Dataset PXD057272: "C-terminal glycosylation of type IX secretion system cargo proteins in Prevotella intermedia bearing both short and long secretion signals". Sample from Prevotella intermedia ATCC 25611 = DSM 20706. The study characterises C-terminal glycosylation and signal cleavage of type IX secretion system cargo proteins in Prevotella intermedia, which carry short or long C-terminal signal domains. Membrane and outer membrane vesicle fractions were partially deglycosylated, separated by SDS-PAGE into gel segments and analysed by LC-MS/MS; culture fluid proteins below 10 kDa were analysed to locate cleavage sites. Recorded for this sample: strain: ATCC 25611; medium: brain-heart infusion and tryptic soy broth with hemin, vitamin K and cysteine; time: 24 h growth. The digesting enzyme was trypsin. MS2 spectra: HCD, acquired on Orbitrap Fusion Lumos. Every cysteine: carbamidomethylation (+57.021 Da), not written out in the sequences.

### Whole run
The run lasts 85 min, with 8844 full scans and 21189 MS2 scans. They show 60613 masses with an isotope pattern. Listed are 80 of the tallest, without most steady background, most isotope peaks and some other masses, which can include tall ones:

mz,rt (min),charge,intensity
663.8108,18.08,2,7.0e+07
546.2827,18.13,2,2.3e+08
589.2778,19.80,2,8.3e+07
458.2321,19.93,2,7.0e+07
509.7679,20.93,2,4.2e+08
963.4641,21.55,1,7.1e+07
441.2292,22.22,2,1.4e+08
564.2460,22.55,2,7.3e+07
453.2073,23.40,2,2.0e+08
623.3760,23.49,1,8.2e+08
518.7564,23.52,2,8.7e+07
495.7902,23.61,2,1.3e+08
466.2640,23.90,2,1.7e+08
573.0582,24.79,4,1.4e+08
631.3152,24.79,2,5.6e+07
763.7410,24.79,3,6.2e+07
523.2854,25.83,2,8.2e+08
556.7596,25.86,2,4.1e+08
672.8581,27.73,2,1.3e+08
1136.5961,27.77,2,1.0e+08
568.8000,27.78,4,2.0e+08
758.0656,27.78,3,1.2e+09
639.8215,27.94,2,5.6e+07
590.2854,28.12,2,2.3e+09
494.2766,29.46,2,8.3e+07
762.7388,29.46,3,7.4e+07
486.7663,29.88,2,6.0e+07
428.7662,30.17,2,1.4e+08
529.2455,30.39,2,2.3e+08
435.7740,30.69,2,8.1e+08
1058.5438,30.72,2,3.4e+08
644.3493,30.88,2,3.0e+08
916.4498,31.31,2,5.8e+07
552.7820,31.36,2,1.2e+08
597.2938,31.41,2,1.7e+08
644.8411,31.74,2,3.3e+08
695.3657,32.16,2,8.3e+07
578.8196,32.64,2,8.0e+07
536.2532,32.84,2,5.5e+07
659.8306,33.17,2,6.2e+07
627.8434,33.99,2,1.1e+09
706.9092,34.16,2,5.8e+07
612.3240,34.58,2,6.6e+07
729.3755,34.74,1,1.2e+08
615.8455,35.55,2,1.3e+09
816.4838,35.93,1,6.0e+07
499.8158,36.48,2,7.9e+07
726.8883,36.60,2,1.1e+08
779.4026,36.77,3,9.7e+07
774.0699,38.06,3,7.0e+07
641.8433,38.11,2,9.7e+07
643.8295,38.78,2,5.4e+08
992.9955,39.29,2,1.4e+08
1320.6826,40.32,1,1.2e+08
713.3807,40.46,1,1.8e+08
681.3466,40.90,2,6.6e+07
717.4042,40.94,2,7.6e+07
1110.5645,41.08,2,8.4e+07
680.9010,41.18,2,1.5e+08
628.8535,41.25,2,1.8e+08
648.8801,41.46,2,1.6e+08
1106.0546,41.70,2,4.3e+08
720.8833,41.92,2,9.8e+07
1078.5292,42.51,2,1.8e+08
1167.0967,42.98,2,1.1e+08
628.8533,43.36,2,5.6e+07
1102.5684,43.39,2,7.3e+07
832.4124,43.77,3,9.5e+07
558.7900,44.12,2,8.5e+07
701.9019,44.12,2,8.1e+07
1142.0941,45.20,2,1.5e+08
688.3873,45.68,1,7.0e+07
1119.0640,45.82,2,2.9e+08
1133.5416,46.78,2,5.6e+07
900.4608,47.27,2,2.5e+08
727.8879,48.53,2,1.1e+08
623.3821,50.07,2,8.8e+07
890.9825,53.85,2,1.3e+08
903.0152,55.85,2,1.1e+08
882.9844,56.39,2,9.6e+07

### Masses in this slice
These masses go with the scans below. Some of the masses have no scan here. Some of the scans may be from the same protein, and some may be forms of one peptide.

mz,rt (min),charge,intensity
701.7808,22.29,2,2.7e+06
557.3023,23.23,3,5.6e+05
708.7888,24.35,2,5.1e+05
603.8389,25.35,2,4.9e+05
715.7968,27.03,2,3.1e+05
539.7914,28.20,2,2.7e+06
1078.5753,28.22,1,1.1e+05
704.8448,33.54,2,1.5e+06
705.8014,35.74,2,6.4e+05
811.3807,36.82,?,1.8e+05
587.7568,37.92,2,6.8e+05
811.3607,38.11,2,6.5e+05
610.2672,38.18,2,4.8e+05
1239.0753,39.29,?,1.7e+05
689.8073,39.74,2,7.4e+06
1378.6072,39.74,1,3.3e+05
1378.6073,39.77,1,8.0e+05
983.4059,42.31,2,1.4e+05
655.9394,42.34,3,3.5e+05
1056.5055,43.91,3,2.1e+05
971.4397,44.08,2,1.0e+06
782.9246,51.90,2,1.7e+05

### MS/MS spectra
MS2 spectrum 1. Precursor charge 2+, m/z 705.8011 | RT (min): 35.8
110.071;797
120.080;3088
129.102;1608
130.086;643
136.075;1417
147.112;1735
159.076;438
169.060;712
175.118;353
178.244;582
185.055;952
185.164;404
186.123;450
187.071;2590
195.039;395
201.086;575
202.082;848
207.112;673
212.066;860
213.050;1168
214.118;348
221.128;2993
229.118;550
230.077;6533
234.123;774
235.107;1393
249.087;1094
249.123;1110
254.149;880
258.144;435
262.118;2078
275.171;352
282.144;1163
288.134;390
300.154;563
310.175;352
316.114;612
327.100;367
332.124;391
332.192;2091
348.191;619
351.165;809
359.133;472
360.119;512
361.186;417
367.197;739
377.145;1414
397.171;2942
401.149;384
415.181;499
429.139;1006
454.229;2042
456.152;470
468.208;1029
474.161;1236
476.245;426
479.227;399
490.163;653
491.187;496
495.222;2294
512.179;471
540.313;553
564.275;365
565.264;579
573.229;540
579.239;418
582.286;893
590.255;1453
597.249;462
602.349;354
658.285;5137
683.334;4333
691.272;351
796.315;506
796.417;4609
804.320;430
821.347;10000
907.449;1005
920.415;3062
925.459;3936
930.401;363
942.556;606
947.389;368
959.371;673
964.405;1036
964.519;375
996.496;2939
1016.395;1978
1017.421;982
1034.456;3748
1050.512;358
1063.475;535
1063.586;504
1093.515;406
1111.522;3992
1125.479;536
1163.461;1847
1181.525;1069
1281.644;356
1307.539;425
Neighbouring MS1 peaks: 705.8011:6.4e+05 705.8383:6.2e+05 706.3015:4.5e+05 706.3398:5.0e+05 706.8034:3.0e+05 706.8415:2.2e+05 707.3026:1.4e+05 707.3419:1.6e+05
Peak annotations: 147.112 [y(1)]; 275.171 [y(2)]; 332.192 [y(3)]; 495.222 [y(4)]; 658.285 [y(5)]; 821.347 [y(6)]; 920.415 [y(7)]; 1034.456 [y(8)]; 1181.525 [y(9)]; 230.077 [b(2)]; 377.145 [b(3)]; 491.187 [b(4)]; 590.255 [b(5)]; 129.102 [y(1)-H2O]; 130.086 [y(1)-NH3]; 258.144 [y(2)-NH3]; 804.320 [y(6)-NH3]; 212.066 [b(2)-H2O]; 213.050 [b(2)-NH3]; 359.133 [b(3)-H2O]; 360.119 [b(3)-NH3]; 474.161 [b(4)-NH3]; 573.229 [b(5)-NH3]; 202.082 [a(2)]; 186.123 [int(NV-CO)]; 214.118 [int(NV)]; 234.123 [int(NF-CO)]; 262.118 [int(NF)]; 327.100 [int(YM[+31.9898])]; 361.186 [int(FNV)]; 490.163 [int(YYM[+31.9898])]; 512.179 [int(YM[+31.9898]GQ)]; 120.080 [F immonium]; 136.075 [Y immonium]
What it could be:
1. DNFNVYYM[+31.9898]GQK: good
Protein: DKNYY family protein (CTI16_09665, A0AAJ3RH84)

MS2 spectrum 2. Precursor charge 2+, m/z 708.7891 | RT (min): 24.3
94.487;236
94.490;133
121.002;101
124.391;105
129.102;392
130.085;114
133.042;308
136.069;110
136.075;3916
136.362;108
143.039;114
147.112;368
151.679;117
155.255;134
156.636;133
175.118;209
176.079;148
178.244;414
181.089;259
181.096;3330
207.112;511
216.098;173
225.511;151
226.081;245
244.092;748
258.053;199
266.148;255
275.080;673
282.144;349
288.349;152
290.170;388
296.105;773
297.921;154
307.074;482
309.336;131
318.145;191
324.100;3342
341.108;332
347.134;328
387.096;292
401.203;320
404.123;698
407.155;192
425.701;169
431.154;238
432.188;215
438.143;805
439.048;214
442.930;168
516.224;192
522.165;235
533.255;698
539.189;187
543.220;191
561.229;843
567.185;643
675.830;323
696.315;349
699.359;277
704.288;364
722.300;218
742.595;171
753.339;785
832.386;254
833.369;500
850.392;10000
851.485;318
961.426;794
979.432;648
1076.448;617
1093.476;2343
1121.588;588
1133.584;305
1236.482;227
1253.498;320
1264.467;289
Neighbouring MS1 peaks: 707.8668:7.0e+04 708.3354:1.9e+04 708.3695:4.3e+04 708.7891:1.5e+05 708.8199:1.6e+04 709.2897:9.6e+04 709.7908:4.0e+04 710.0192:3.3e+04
Peak annotations: 147.112 [y(1)]; 290.170 [y(2)]; 533.255 [y(4)]; 696.315 [y(5)]; 753.339 [y(6)]; 850.392 [y(7)]; 425.701 [y(7)^2]; 979.432 [y(8)]; 1093.476 [y(9)]; 1253.498 [y(10)]; 324.100 [b(2)]; 438.143 [b(3)]; 567.185 [b(4)]; 129.102 [y(1)-H2O]; 130.085 [y(1)-NH3]; 401.203 [y(3)-H2O]; 516.224 [y(4)-NH3]; 832.386 [y(7)-H2O]; 833.369 [y(7)-NH3]; 961.426 [y(8)-H2O]; 1076.448 [y(9)-NH3]; 1236.482 [y(10)-NH3]; 296.105 [a(2)]; 539.189 [a(4)]; 216.098 [int(NE-CO)]; 226.081 [int(NE-H2O)]; 244.092 [int(NE)]; 275.080 [int(CN)]; 318.145 [int(PGY)]; 404.123 [int(CNE)]; 407.155 [int(YNE)]; 432.188 [int(PGYN)]; 561.229 [int(PGYNE)]; 704.288 [int(PGYNEE[+14.0157])]; 133.042 [C(cam) immonium]; 136.075 [Y immonium]
What it could be:
1. YCNEPGYNEE[+14.0157]K: good
Protein: Peptidase M6 (CUB97_03000, A0A2M8M7Z6)

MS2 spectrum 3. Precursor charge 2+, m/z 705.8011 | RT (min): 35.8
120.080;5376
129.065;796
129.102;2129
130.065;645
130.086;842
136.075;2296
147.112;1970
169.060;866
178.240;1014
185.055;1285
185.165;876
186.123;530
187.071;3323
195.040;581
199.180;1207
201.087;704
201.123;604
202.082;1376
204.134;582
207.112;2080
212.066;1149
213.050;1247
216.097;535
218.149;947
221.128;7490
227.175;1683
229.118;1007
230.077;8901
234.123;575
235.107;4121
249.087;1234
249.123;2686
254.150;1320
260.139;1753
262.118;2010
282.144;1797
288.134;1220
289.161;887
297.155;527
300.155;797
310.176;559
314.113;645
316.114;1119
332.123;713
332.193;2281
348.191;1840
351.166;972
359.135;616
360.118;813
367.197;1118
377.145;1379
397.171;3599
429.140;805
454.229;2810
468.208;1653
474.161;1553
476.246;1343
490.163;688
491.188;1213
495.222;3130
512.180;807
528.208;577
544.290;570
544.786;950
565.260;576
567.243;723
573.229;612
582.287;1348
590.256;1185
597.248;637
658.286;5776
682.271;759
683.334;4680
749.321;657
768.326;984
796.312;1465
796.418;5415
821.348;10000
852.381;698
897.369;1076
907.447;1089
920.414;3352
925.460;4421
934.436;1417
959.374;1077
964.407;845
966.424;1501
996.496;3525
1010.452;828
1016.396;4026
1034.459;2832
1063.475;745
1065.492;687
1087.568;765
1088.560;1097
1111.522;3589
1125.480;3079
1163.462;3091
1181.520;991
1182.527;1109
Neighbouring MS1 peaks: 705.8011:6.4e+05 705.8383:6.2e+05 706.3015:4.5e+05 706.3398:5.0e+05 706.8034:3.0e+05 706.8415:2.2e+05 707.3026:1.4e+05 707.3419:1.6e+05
The same precursor as scan 1 and at about the same time. Shared peaks include that scan's y(1), y(3), y(4), y(5), y(6), y(7), y(8) and y(9).
Peak annotations: 147.112 [y(1)]; 332.193 [y(3)]; 495.222 [y(4)]; 658.286 [y(5)]; 821.348 [y(6)]; 920.414 [y(7)]; 1034.459 [y(8)]; 1181.520 [y(9)]; 230.077 [b(2)]; 377.145 [b(3)]; 491.188 [b(4)]; 590.256 [b(5)]; 129.102 [y(1)-H2O]; 130.086 [y(1)-NH3]; 212.066 [b(2)-H2O]; 213.050 [b(2)-NH3]; 359.135 [b(3)-H2O]; 360.118 [b(3)-NH3]; 474.161 [b(4)-NH3]; 573.229 [b(5)-NH3]; 202.082 [a(2)]; 490.163 [int(YYM[+31.9898])]; 512.180 [int(YM[+31.9898]GQ)]; 120.080 [F immonium]; 136.075 [Y immonium]; 1182.527 [y(9) 13C]
What it could be:
1. DNFNVYYM[+31.9898]GQK: good
Protein: DKNYY family protein (CTI16_09665, A0AAJ3RH84)

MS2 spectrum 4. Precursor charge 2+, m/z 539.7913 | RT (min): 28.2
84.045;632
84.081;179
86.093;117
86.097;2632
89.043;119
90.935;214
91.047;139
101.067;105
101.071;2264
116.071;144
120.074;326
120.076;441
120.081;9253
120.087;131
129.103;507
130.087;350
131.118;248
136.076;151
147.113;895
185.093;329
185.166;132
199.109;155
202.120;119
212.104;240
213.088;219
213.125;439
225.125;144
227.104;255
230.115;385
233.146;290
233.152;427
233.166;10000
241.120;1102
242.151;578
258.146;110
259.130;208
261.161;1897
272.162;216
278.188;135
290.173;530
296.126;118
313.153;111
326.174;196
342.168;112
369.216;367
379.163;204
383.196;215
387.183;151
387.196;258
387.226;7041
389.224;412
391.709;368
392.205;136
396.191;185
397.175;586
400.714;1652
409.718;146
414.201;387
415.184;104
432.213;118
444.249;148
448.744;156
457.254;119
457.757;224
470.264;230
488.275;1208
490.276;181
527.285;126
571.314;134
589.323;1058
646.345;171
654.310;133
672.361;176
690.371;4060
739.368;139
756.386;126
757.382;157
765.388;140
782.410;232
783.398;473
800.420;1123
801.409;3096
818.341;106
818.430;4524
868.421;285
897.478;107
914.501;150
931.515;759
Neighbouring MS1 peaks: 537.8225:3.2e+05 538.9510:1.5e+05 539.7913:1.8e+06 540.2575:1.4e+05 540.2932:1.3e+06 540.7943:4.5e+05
Peak annotations: 147.113 [y(1)]; 290.173 [y(2)]; 387.226 [y(3)]; 488.275 [y(4)]; 589.323 [y(5)]; 690.371 [y(6)]; 818.430 [y(7)]; 409.718 [y(7)^2]; 931.515 [y(8)]; 261.161 [b(2)]; 389.224 [b(3)]; 129.103 [y(1)-H2O]; 130.087 [y(1)-NH3]; 272.162 [y(2)-H2O]; 369.216 [y(3)-H2O]; 470.264 [y(4)-H2O]; 571.314 [y(5)-H2O]; 672.361 [y(6)-H2O]; 800.420 [y(7)-H2O]; 801.409 [y(7)-NH3]; 400.714 [y(7)-H2O^2]; 457.254 [y(8)-H2O^2]; 233.166 [a(2)]; 199.109 [int(TP)]; 202.120 [int(QT-CO)]; 212.104 [int(QT-H2O)]; 213.125 [int(PE[+14.0157]-CO)]; 230.115 [int(QT)]; 241.120 [int(PE[+14.0157])]; 242.151 [int(LQ)]; 342.168 [int(TPE[+14.0157])]; 432.213 [int(QTTT)]; 444.249 [int(LQTT)]; 84.045 [Q-NH3 immonium]; 84.081 [K-NH3 immonium]; 86.097 [L/I immonium]; 101.071 [Q immonium]; 120.081 [F immonium]
What it could be:
1. FLQTTTPE[+14.0157]K: good
Protein: Peptidase M6 (CUB97_03000, A0A2M8M7Z6)

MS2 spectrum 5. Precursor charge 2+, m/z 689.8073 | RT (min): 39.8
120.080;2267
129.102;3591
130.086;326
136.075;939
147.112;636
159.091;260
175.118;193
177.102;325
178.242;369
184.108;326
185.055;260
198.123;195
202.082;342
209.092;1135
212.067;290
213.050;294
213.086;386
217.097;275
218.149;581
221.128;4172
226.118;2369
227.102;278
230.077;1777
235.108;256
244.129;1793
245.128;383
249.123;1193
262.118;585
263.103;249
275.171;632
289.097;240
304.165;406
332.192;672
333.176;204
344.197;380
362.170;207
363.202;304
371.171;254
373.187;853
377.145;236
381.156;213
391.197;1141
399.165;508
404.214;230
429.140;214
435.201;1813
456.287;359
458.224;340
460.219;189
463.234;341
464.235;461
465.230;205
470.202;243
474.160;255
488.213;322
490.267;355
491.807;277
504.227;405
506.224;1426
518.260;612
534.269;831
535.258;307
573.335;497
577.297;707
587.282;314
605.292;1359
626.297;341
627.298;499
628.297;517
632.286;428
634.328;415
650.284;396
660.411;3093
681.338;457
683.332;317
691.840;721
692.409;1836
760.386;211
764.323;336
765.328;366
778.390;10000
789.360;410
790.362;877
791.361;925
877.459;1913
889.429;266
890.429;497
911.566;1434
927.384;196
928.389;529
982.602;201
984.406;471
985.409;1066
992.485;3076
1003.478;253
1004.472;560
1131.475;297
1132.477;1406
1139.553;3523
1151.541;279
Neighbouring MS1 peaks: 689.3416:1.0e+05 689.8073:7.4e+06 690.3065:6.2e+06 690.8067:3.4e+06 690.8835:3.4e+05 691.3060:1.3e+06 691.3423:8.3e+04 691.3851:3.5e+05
Compared with scan 1, the neutral mass is about 31.99 Da lighter. Shared peaks include scan 1's b(2), b(3), y(1), y(2) and y(3). Shifted by that mass: that scan's y(4) to 463.234, y(5) to 626.297, y(6) to 789.360.
Peak annotations: 147.112 [y(1)]; 275.171 [y(2)]; 332.192 [y(3)]; 463.234 [y(4)]; 626.297 [y(5)]; 789.360 [y(6)]; 230.077 [b(2)]; 377.145 [b(3)]; 129.102 [y(1)-H2O]; 130.086 [y(1)-NH3]; 212.067 [b(2)-H2O]; 213.050 [b(2)-NH3]; 474.160 [b(4)-NH3]; 202.082 [a(2)]; 120.080 [F immonium]; 136.075 [Y immonium]
What it could be:
1. DNFNVYYMGQK: good
Protein: DKNYY family protein (CTI16_09665, A0AAJ3RH84)
Probable co-eluting peptide: TFFGYNDMADAK (2+, m/z 690.30): 218.149 [y(2)]; 249.123 [b(2)]; 333.176 [y(3)]; 404.214 [y(4)]; 535.258 [y(5)]; 650.284 [y(6)]; 764.323 [y(7)]; 927.384 [y(8)]; 984.406 [y(9)]; 1131.475 [y(10)]

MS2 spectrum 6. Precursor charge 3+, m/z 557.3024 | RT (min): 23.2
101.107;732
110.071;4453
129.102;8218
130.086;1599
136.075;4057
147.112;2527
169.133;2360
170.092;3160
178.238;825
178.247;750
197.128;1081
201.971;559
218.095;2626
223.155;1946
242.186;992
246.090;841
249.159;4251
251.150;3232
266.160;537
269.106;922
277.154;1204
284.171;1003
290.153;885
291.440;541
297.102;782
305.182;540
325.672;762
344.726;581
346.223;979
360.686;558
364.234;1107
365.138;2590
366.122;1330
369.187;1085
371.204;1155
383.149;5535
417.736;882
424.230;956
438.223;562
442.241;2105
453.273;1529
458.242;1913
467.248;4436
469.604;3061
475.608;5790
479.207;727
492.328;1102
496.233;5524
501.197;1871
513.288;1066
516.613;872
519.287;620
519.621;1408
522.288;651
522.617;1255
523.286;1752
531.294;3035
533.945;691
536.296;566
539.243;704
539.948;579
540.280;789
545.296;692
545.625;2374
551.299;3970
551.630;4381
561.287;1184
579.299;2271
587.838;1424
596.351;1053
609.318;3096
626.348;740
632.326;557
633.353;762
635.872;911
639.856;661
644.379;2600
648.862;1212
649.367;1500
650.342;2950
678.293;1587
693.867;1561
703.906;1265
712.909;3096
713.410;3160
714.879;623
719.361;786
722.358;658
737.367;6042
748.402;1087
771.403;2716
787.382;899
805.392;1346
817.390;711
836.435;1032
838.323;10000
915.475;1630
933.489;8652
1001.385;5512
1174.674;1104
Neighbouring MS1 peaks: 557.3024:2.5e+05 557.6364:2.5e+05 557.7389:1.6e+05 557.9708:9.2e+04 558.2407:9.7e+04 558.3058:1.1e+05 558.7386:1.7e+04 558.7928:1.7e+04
Peak annotations: 147.112 [y(1)]; 284.171 [y(2)]; 371.204 [y(3)]; 442.241 [y(4)]; 579.299 [y(5)]; 290.153 [y(5)^2]; 650.342 [y(6)]; 325.672 [y(6)^2]; 737.367 [y(7)]; 369.187 [y(7)^2]; 836.435 [y(8)]; 933.489 [y(9)]; 467.248 [y(9)^2]; 531.294 [y(10)^2]; 1174.674 [y(11)]; 587.838 [y(11)^2]; 644.379 [y(12)^2]; 712.909 [y(13)^2]; 475.608 [y(13)^3]; 519.287 [y(14)^3]; 246.090 [b(2)]; 383.149 [b(3)]; 496.233 [b(4)]; 609.318 [b(5)]; 417.736 [b(7)^2]; 693.867 [b(13)^2]; 129.102 [y(1)-H2O]; 130.086 [y(1)-NH3]; 266.160 [y(2)-H2O]; 424.230 [y(4)-H2O]; 561.287 [y(5)-H2O]; 632.326 [y(6)-H2O]; 719.361 [y(7)-H2O]; 915.475 [y(9)-H2O]; 458.242 [y(9)-H2O^2]; 522.288 [y(10)-H2O^2]; 635.872 [y(12)-NH3^2]; 703.906 [y(13)-H2O^2]; 365.138 [b(3)-H2O]; 366.122 [b(3)-NH3]; 479.207 [b(4)-NH3]; 218.095 [a(2)]; 551.299 [p-H2O^3]; 551.630 [p-NH3^3]; 169.133 [int(PV-CO)]; 197.128 [int(PV)]; 223.155 [int(HL-CO)]; 242.186 [int(LK)]; 251.150 [int(HL)]; 269.106 [int(MH)]; 364.234 [int(HLL)]; 492.328 [int(HLLK)]; 101.107 [K immonium]; 110.071 [H immonium]; 713.410 [y(13)^2 13C]
What it could be:
1. NMHLLKPVSAHASHK: firm
Protein: Peptidase M6 (CUB97_03000, A0A2M8M7Z6)

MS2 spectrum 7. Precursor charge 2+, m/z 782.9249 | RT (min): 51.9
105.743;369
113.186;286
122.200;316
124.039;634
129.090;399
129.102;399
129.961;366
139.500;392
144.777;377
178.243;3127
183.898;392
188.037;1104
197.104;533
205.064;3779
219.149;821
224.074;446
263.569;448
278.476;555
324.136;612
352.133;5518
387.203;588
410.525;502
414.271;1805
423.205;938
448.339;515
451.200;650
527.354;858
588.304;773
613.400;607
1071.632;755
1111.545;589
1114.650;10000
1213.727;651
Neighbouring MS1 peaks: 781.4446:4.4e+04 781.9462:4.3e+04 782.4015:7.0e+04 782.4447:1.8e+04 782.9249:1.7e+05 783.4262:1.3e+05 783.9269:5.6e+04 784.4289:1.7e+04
Peak annotations: 414.271 [y(4)]; 527.354 [y(5)]; 1114.650 [y(10)]; 1213.727 [y(11)]; 205.064 [b(2)]; 352.133 [b(3)]; 451.200 [b(4)]; 129.102 [y(1)-H2O]; 387.203 [b(4)-CH4SO]; 324.136 [a(3)]; 423.205 [a(4)]; 588.304 [int(PTFEI)]
What it could be:
1. GM[+15.9949]FVPTFEIIGPIK: good
Protein: Peptidase M6 (CUB97_03000, A0A2M8M7Z6)

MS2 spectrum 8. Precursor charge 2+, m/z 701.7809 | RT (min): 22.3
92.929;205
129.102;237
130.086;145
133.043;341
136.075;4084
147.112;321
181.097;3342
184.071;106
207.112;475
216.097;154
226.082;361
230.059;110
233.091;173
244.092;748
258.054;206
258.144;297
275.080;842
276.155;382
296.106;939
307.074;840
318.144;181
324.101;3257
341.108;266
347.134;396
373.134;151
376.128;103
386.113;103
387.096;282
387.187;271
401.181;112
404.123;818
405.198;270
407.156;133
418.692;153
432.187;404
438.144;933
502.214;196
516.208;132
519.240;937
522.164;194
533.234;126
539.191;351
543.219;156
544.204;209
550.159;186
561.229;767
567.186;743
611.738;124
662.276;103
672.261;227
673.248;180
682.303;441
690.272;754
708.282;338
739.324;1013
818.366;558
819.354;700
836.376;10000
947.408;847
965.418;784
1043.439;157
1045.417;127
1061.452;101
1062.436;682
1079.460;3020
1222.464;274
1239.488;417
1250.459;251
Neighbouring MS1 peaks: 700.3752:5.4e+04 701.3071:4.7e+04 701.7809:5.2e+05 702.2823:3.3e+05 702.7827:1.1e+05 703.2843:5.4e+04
Relative to scan 2, this peptide measures about 14.02 Da lighter. Recurring here: scan 2's b(2), b(3), b(4) and y(1). Moved by the same mass: that scan's y(2) to 276.155, y(4) to 519.240, y(5) to 682.303, y(6) to 739.324, y(7) to 836.376.
Peak annotations: 147.112 [y(1)]; 276.155 [y(2)]; 405.198 [y(3)]; 519.240 [y(4)]; 682.303 [y(5)]; 739.324 [y(6)]; 836.376 [y(7)]; 418.692 [y(7)^2]; 965.418 [y(8)]; 1079.460 [y(9)]; 1239.488 [y(10)]; 324.101 [b(2)]; 438.144 [b(3)]; 567.186 [b(4)]; 129.102 [y(1)-H2O]; 130.086 [y(1)-NH3]; 258.144 [y(2)-H2O]; 387.187 [y(3)-H2O]; 502.214 [y(4)-NH3]; 818.366 [y(7)-H2O]; 819.354 [y(7)-NH3]; 947.408 [y(8)-H2O]; 1061.452 [y(9)-H2O]; 1062.436 [y(9)-NH3]; 1222.464 [y(10)-NH3]; 611.738 [y(10)-NH3^2]; 550.159 [b(4)-NH3]; 296.106 [a(2)]; 539.191 [a(4)]; 216.097 [int(NE-CO)]; 226.082 [int(NE-H2O)]; 244.092 [int(NE)]; 275.080 [int(CN)]; 318.144 [int(PGY)]; 373.134 [int(NEE)]; 386.113 [int(CNE-H2O)]; 404.123 [int(CNE)]; 407.156 [int(YNE)]; 432.187 [int(PGYN)]; 561.229 [int(PGYNE)]; 690.272 [int(PGYNEE)]; 133.043 [C(cam) immonium]; 136.075 [Y immonium]
What it could be:
1. YCNEPGYNEEK: firm
Protein: Peptidase M6 (CUB97_03000, A0A2M8M7Z6)

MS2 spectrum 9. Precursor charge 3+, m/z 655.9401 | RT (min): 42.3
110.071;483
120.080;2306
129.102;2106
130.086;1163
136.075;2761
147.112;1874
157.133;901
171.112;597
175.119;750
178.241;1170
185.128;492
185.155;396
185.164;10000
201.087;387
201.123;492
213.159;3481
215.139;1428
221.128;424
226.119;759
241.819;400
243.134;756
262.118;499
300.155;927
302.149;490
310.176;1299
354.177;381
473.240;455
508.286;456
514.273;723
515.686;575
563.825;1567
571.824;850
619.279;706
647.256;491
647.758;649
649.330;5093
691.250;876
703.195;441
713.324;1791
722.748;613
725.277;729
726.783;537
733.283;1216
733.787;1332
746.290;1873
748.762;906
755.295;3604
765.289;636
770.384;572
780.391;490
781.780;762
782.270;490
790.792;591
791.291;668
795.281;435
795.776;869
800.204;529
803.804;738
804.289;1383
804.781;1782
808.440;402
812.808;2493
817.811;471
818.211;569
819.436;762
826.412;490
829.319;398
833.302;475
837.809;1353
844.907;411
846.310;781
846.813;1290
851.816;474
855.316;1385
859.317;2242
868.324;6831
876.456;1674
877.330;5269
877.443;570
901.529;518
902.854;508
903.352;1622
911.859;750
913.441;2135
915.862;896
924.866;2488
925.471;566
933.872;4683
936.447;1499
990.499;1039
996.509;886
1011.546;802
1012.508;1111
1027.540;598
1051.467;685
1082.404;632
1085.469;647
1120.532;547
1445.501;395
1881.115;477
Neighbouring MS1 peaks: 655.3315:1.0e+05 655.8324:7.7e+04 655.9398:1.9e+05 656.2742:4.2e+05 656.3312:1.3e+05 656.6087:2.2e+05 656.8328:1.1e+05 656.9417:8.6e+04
Peak annotations: 147.112 [y(1)]; 310.176 [y(2)]; 473.240 [y(3)]; 936.447 [y(7)]; 1051.467 [y(8)]; 726.783 [y(11)^2]; 755.295 [y(12)^2]; 812.808 [y(13)^2]; 877.330 [y(14)^2]; 933.872 [y(15)^2]; 213.159 [b(2)]; 129.102 [y(1)-H2O]; 130.086 [y(1)-NH3]; 746.290 [y(12)-H2O^2]; 803.804 [y(13)-H2O^2]; 804.289 [y(13)-NH3^2]; 868.324 [y(14)-H2O^2]; 924.866 [y(15)-H2O^2]; 185.164 [a(2)]; 215.139 [int(LE-CO)]; 243.134 [int(LE)]; 262.118 [int(FN)]; 120.080 [F immonium]; 136.075 [Y immonium]
What it could be:
1. VLEDGYAEDTFNTYYK, carrying a calcium ion in place of two protons (+37.947 Da) at an undetermined site: good
Protein: DKNYY family protein (CTI16_09665, A0AAJ3RH84)

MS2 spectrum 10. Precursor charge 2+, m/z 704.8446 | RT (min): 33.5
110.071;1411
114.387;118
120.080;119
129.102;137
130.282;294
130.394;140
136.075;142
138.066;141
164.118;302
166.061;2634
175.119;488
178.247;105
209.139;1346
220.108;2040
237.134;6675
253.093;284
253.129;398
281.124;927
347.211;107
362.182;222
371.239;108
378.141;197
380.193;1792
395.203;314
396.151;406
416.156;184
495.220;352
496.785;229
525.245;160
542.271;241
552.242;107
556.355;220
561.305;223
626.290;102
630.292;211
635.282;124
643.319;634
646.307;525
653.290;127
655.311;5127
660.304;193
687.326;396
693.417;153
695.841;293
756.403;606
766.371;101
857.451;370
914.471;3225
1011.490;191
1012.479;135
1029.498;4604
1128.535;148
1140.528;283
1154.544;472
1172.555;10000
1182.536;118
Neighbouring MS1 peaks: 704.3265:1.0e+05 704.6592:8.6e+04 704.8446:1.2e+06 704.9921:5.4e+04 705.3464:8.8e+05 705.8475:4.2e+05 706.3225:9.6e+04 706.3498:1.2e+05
Peak annotations: 175.119 [y(1)]; 395.203 [y(3)]; 542.271 [y(4)]; 643.319 [y(5)]; 756.403 [y(6)]; 857.451 [y(7)]; 914.471 [y(8)]; 1029.498 [y(9)]; 380.193 [b(3)]; 495.220 [b(4)]; 552.242 [b(5)]; 653.290 [b(6)]; 766.371 [b(7)]; 525.245 [y(4)-NH3]; 626.290 [y(5)-NH3]; 1011.490 [y(9)-H2O]; 1012.479 [y(9)-NH3]; 1140.528 [y(10)-H2O]; 362.182 [b(3)-H2O]; 635.282 [b(6)-H2O]; 695.841 [p-H2O^2]; 110.071 [H immonium]; 120.080 [F immonium]; 136.075 [Y immonium]
What it could be:
1. IHEDGTITFGYR: firm
Protein: a variant or close relative of Peptidase M6 (CUB97_03000, A0A2M8M7Z6)

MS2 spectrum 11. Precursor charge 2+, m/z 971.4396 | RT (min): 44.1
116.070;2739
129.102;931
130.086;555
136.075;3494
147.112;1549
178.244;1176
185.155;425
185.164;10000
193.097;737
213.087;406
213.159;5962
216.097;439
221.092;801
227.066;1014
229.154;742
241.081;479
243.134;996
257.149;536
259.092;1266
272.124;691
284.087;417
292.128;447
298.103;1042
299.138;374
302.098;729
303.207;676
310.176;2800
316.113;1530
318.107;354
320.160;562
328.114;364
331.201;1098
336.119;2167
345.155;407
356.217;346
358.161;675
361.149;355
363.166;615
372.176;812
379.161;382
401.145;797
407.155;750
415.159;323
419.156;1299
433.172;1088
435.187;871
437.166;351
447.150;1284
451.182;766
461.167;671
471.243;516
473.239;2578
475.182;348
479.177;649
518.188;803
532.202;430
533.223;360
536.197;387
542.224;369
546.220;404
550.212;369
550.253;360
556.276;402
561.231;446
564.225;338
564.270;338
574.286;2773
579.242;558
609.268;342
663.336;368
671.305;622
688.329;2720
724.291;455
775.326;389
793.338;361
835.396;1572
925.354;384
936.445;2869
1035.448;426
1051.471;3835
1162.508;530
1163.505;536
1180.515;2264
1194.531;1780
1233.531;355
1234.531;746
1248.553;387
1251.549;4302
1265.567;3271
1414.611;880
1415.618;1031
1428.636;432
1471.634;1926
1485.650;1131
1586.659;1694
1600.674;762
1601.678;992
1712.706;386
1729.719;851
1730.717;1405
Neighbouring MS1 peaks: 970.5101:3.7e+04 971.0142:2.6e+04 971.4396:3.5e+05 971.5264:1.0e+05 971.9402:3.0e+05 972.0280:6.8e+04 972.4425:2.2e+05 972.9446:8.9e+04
Compared with scan 9, the neutral mass is about 23.93 Da lighter. Shared peaks include scan 9's b(2), y(1), y(2), y(3), y(7) and y(8).
Peak annotations: 147.112 [y(1)]; 310.176 [y(2)]; 473.239 [y(3)]; 574.286 [y(4)]; 688.329 [y(5)]; 835.396 [y(6)]; 936.445 [y(7)]; 1051.471 [y(8)]; 1180.515 [y(9)]; 1251.549 [y(10)]; 1414.611 [y(11)]; 1471.634 [y(12)]; 1586.659 [y(13)]; 1729.719 [y(14)]; 213.159 [b(2)]; 356.217 [b(3)]; 471.243 [b(4)]; 129.102 [y(1)-H2O]; 130.086 [y(1)-NH3]; 556.276 [y(4)-H2O]; 671.305 [y(5)-NH3]; 1162.508 [y(9)-H2O]; 1233.531 [y(10)-H2O]; 1234.531 [y(10)-NH3]; 1712.706 [y(14)-NH3]; 185.164 [a(2)]; 193.097 [int(GY-CO)]; 216.097 [int(NT)]; 221.092 [int(GY)]; 229.154 [int(LE[+14.0157]-CO)]; 241.081 [int(E[+14.0157]D-H2O)]; 257.149 [int(LE[+14.0157])]; 259.092 [int(E[+14.0157]D)]; 292.128 [int(GYA)]; 298.103 [int(E[+14.0157]DG-H2O)]; 316.113 [int(E[+14.0157]DG)]; 336.119 [int(DGY)]; 345.155 [int(TFN-H2O)]; 361.149 [int(NTY-H2O)]; 363.166 [int(TFN)]; 372.176 [int(LE[+14.0157]D)]; 379.161 [int(NTY)]; 407.155 [int(DGYA)]; 479.177 [int(E[+14.0157]DGY)]; 542.224 [int(NTYY)]; 136.075 [Y immonium]; 1163.505 [y(9)-H2O 13C]; 1415.618 [y(11) 13C]; 1730.717 [y(14) 13C]
What it could be:
1. VLE[+14.0157]DGYAEDTFNTYYK: good
Protein: DKNYY family protein (CTI16_09665, A0AAJ3RH84)

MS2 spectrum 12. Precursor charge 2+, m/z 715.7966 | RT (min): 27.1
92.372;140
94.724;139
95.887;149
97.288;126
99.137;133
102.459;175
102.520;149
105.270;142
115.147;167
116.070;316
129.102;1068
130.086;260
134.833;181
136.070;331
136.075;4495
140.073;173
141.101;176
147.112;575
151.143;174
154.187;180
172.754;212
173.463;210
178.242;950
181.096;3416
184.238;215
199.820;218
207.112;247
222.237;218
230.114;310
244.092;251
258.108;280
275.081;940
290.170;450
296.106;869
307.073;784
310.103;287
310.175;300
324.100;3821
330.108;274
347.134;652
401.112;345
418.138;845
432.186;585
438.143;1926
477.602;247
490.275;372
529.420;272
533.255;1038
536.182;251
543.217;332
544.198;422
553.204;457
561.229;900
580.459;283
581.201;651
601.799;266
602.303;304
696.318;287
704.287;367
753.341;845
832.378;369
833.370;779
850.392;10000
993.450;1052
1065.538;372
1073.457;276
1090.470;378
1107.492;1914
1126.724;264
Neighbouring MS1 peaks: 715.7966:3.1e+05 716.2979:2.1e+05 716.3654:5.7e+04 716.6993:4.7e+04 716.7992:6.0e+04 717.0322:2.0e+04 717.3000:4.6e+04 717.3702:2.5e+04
Compared with scan 2, this peptide measures about 14.02 Da heavier. Shared peaks include that scan's b(2), b(3), y(1), y(2), y(4), y(5), y(6) and y(7). Moved by the same mass: that scan's b(4) to 581.201, y(8) to 993.450, y(9) to 1107.492.
Peak annotations: 147.112 [y(1)]; 290.170 [y(2)]; 533.255 [y(4)]; 696.318 [y(5)]; 753.341 [y(6)]; 850.392 [y(7)]; 993.450 [y(8)]; 1107.492 [y(9)]; 324.100 [b(2)]; 438.143 [b(3)]; 581.201 [b(4)]; 129.102 [y(1)-H2O]; 130.086 [y(1)-NH3]; 832.378 [y(7)-H2O]; 833.370 [y(7)-NH3]; 1090.470 [y(9)-NH3]; 296.106 [a(2)]; 553.204 [a(4)]; 230.114 [int(NE[+14.0157]-CO)]; 244.092 [int(NE)]; 258.108 [int(NE[+14.0157])]; 275.081 [int(CN)]; 418.138 [int(CNE[+14.0157])]; 432.186 [int(PGYN)]; 561.229 [int(PGYNE)]; 704.287 [int(PGYNEE[+14.0157])]; 136.075 [Y immonium]
What it could be:
1. YCNE[+14.0157]PGYNEE[+14.0157]K: good
Protein: Peptidase M6 (CUB97_03000, A0A2M8M7Z6)

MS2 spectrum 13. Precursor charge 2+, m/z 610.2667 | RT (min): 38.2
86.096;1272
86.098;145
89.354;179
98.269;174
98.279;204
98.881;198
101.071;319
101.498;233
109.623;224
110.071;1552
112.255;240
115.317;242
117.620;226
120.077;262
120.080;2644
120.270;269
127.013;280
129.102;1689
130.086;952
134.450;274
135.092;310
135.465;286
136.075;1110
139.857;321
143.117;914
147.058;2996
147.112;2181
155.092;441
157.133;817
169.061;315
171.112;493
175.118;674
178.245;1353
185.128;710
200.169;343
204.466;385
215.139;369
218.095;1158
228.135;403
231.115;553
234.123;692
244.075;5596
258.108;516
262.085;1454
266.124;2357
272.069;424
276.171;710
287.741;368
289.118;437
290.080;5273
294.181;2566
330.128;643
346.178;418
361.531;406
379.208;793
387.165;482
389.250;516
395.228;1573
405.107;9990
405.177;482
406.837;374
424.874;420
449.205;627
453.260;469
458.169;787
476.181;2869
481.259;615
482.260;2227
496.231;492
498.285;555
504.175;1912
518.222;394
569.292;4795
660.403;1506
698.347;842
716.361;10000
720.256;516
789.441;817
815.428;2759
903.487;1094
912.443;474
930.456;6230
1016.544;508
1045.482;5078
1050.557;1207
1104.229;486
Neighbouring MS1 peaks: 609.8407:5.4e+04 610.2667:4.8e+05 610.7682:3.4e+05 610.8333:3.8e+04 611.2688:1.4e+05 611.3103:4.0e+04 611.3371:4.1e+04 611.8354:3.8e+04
Peak annotations: 147.112 [y(1)]; 294.181 [y(2)]; 395.228 [y(3)]; 482.260 [y(4)]; 569.292 [y(5)]; 716.361 [y(6)]; 815.428 [y(7)]; 930.456 [y(8)]; 1045.482 [y(9)]; 290.080 [b(2)]; 405.107 [b(3)]; 504.175 [b(4)]; 129.102 [y(1)-H2O]; 130.086 [y(1)-NH3]; 276.171 [y(2)-H2O]; 698.347 [y(6)-H2O]; 912.443 [y(8)-H2O]; 272.069 [b(2)-H2O]; 147.058 [a(1)]; 262.085 [a(2)]; 476.181 [a(4)]; 330.128 [int(DDV)]; 449.205 [int(DVFS)]; 120.080 [F immonium]
What it could be:
1. [+43.0058]-MDDVFSSTFK: fair
Protein: DKNYY family protein (CTI16_09665, A0AAJ3RH84), if the peptide is right

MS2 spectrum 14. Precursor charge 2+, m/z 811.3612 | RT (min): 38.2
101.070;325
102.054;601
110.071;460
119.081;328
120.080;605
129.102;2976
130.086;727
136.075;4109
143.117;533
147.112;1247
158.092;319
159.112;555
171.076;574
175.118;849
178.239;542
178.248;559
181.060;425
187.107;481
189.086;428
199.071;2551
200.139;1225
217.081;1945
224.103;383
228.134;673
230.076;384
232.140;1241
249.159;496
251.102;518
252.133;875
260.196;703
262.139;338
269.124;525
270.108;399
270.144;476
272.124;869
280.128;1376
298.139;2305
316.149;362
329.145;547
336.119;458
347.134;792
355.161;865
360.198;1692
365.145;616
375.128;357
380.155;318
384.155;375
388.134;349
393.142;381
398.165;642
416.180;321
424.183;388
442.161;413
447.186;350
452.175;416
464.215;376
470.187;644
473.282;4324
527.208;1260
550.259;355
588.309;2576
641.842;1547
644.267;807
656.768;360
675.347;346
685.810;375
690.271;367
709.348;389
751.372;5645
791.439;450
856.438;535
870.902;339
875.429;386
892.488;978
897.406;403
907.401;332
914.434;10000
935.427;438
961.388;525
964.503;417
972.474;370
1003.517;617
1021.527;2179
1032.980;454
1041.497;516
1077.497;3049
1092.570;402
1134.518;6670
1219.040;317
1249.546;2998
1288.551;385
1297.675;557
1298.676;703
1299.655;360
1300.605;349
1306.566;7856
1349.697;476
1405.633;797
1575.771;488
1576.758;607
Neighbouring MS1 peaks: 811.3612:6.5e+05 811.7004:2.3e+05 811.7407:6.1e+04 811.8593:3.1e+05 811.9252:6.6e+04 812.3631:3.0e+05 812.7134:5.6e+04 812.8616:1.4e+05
Peak annotations: 175.118 [y(1)]; 232.140 [y(2)]; 360.198 [y(3)]; 473.282 [y(4)]; 588.309 [y(5)]; 751.372 [y(6)]; 914.434 [y(7)]; 1077.497 [y(8)]; 1134.518 [y(9)]; 1249.546 [y(10)]; 1306.566 [y(11)]; 1405.633 [y(12)]; 217.081 [b(2)]; 316.149 [b(3)]; 158.092 [y(1)-NH3]; 897.406 [y(7)-NH3]; 1288.551 [y(11)-H2O]; 199.071 [b(2)-H2O]; 298.139 [b(3)-H2O]; 355.161 [b(4)-H2O]; 470.187 [b(5)-H2O]; 527.208 [b(6)-H2O]; 690.271 [b(7)-H2O]; 102.054 [a(1)]; 189.086 [a(2)]; 159.112 [int(SV-CO)]; 187.107 [int(SV)]; 230.076 [int(GDG)]; 272.124 [int(VGD)]; 329.145 [int(VGDG)]; 336.119 [int(DGY)]; 384.155 [int(GYY)]; 393.142 [int(GDGY)]; 442.161 [int(YYD)]; 101.070 [Q immonium]; 136.075 [Y immonium]
What it could be:
1. ESVGDGYYYDLQGR: firm
Protein: a variant or close relative of Peptidase M6 (CUB97_03000, A0A2M8M7Z6)

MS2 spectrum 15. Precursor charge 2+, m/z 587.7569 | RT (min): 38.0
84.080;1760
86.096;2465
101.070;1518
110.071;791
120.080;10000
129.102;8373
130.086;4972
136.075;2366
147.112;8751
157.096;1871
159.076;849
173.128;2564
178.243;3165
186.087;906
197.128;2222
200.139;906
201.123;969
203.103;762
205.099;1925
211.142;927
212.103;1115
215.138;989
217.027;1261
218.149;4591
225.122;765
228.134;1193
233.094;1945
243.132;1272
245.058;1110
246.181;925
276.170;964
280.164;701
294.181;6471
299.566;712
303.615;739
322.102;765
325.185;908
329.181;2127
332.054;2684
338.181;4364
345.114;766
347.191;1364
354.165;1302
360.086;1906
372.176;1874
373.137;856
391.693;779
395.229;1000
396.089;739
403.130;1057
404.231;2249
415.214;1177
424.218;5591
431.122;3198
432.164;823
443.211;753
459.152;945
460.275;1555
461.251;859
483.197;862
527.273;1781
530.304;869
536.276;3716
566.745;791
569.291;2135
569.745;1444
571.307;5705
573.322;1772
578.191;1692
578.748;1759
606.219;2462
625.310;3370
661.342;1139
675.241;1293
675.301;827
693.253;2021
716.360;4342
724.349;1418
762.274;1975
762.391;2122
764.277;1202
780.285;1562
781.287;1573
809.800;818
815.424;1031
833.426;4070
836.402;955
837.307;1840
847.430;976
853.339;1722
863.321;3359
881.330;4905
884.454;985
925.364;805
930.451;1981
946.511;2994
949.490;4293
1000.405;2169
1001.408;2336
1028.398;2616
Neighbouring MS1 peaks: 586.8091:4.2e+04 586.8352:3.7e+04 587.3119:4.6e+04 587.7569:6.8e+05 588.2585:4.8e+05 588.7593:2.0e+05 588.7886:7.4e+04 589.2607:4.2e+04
Peak annotations: 147.112 [y(1)]; 294.181 [y(2)]; 395.229 [y(3)]; 569.291 [y(5)]; 716.360 [y(6)]; 815.424 [y(7)]; 930.451 [y(8)]; 245.058 [b(2)]; 360.086 [b(3)]; 459.152 [b(4)]; 606.219 [b(5)]; 693.253 [b(6)]; 780.285 [b(7)]; 881.330 [b(8)]; 1028.398 [b(9)]; 129.102 [y(1)-H2O]; 130.086 [y(1)-NH3]; 276.170 [y(2)-H2O]; 675.241 [b(6)-H2O]; 762.274 [b(7)-H2O]; 863.321 [b(8)-H2O]; 853.339 [a(8)]; 1000.405 [a(9)]; 578.748 [p-H2O^2]; 84.080 [K-NH3 immonium]; 120.080 [F immonium]; 781.287 [b(7) 13C]; 1001.408 [a(9) 13C]
What it could be:
1. M[+15.9949]D[-18.0106]DVFSSTFK: good
Protein: DKNYY family protein (CTI16_09665, A0AAJ3RH84)

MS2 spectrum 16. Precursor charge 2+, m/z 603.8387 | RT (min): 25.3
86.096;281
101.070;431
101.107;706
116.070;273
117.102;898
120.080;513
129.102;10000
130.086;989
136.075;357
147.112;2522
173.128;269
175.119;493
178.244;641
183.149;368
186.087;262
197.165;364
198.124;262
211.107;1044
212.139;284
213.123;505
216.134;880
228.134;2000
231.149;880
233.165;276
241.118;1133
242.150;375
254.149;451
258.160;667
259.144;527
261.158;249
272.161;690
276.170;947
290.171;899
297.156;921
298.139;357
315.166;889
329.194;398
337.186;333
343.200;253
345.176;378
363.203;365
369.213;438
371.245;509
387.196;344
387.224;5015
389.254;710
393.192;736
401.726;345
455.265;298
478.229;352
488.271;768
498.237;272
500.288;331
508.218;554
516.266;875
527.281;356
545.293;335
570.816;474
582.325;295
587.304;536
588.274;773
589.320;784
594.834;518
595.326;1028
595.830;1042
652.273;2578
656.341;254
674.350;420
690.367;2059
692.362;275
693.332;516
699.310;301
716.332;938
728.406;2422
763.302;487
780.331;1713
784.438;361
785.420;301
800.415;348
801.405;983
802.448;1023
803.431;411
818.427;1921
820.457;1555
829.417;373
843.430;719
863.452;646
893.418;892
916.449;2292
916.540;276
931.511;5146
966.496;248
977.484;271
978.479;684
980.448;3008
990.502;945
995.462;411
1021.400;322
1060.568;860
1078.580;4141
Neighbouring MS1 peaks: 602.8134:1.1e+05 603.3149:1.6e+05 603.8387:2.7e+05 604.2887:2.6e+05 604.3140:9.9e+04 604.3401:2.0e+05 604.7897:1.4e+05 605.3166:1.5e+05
Against scan 4, this peptide measures about 128.09 Da heavier. Recurring here: that scan's y(1), y(2), y(3), y(4), y(5), y(6), y(7) and y(8). Moved by the same mass: that scan's b(2) to 389.254 (b(3) here).
Peak annotations: 147.112 [y(1)]; 290.171 [y(2)]; 387.224 [y(3)]; 488.271 [y(4)]; 589.320 [y(5)]; 690.367 [y(6)]; 818.427 [y(7)]; 931.511 [y(8)]; 1078.580 [y(9)]; 276.170 [b(2)]; 389.254 [b(3)]; 820.457 [b(7)]; 1060.568 [b(9)]; 129.102 [y(1)-H2O]; 130.086 [y(1)-NH3]; 272.161 [y(2)-H2O]; 369.213 [y(3)-H2O]; 800.415 [y(7)-H2O]; 801.405 [y(7)-NH3]; 258.160 [b(2)-H2O]; 259.144 [b(2)-NH3]; 371.245 [b(3)-H2O]; 500.288 [b(4)-NH3]; 802.448 [b(7)-H2O]; 803.431 [b(7)-NH3]; 401.726 [b(7)-H2O^2]; 101.107 [a(1)]; 594.834 [p-H2O^2]; 595.326 [p-NH3^2]; 213.123 [int(PE[+14.0157]-CO)]; 233.165 [int(FL-CO)]; 241.118 [int(PE[+14.0157])]; 242.150 [int(LQ)]; 261.158 [int(FL)]; 343.200 [int(LQT)]; 86.096 [L/I immonium]; 101.070 [Q immonium]; 120.080 [F immonium]; 595.830 [p-NH3^2 13C]
What it could be:
1. KFLQTTTPE[+14.0157]K: good
Protein: Peptidase M6 (CUB97_03000, A0A2M8M7Z6)

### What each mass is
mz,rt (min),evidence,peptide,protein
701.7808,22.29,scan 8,YCNEPGYNEEK,Peptidase M6 (A0A2M8M7Z6)
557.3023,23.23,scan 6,NMHLLKPVSAHASHK,Peptidase M6 (A0A2M8M7Z6)
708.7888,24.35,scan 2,YCNEPGYNEE[+14.0157]K,Peptidase M6 (A0A2M8M7Z6)
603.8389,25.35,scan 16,KFLQTTTPE[+14.0157]K,Peptidase M6 (A0A2M8M7Z6)
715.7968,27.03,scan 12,YCNE[+14.0157]PGYNEE[+14.0157]K,Peptidase M6 (A0A2M8M7Z6)
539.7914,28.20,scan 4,FLQTTTPE[+14.0157]K,Peptidase M6 (A0A2M8M7Z6)
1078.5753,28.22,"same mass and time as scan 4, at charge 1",FLQTTTPE[+14.0157]K,Peptidase M6 (A0A2M8M7Z6)
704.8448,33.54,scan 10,IHEDGTITFGYR,a variant or close relative of Peptidase M6 (A0A2M8M7Z6)
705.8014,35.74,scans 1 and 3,DNFNVYYM[+31.9898]GQK,DKNYY family protein (A0AAJ3RH84)
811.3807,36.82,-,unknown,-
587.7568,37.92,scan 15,M[+15.9949]D[-18.0106]DVFSSTFK,DKNYY family protein (A0AAJ3RH84)
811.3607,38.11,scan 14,ESVGDGYYYDLQGR,a variant or close relative of Peptidase M6 (A0A2M8M7Z6)
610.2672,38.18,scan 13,[+43.0058]-MDDVFSSTFK (uncertain),"DKNYY family protein (A0AAJ3RH84), if the peptide is right"
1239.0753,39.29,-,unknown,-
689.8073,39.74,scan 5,DNFNVYYMGQK,DKNYY family protein (A0AAJ3RH84)
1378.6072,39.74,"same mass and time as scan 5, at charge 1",DNFNVYYMGQK,DKNYY family protein (A0AAJ3RH84)
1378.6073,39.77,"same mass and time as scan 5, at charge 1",DNFNVYYMGQK,DKNYY family protein (A0AAJ3RH84)
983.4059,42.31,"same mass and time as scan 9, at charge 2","VLEDGYAEDTFNTYYK plus a calcium ion in place of two protons (+37.947 Da), site not determined",DKNYY family protein (A0AAJ3RH84)
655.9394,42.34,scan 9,VLEDGYAEDTFNTYYK + a calcium ion in place of two protons (+37.947 Da) (site open),DKNYY family protein (A0AAJ3RH84)
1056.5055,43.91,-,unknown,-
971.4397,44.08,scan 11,VLE[+14.0157]DGYAEDTFNTYYK,DKNYY family protein (A0AAJ3RH84)
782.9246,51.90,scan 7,GM[+15.9949]FVPTFEIIGPIK,Peptidase M6 (A0A2M8M7Z6)

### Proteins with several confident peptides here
- Scans 1, 3, 5, 9, 11 and 15: 3 peptides of DKNYY family protein (CTI16_09665, A0AAJ3RH84). These scans cover residues 146-182 of its 187 residues. Scan 13 may belong here too.
- Scans 2, 4, 6, 7, 8, 10, 12, 14 and 16: 7 peptides of Peptidase M6 (CUB97_03000, A0A2M8M7Z6) or of its close relatives.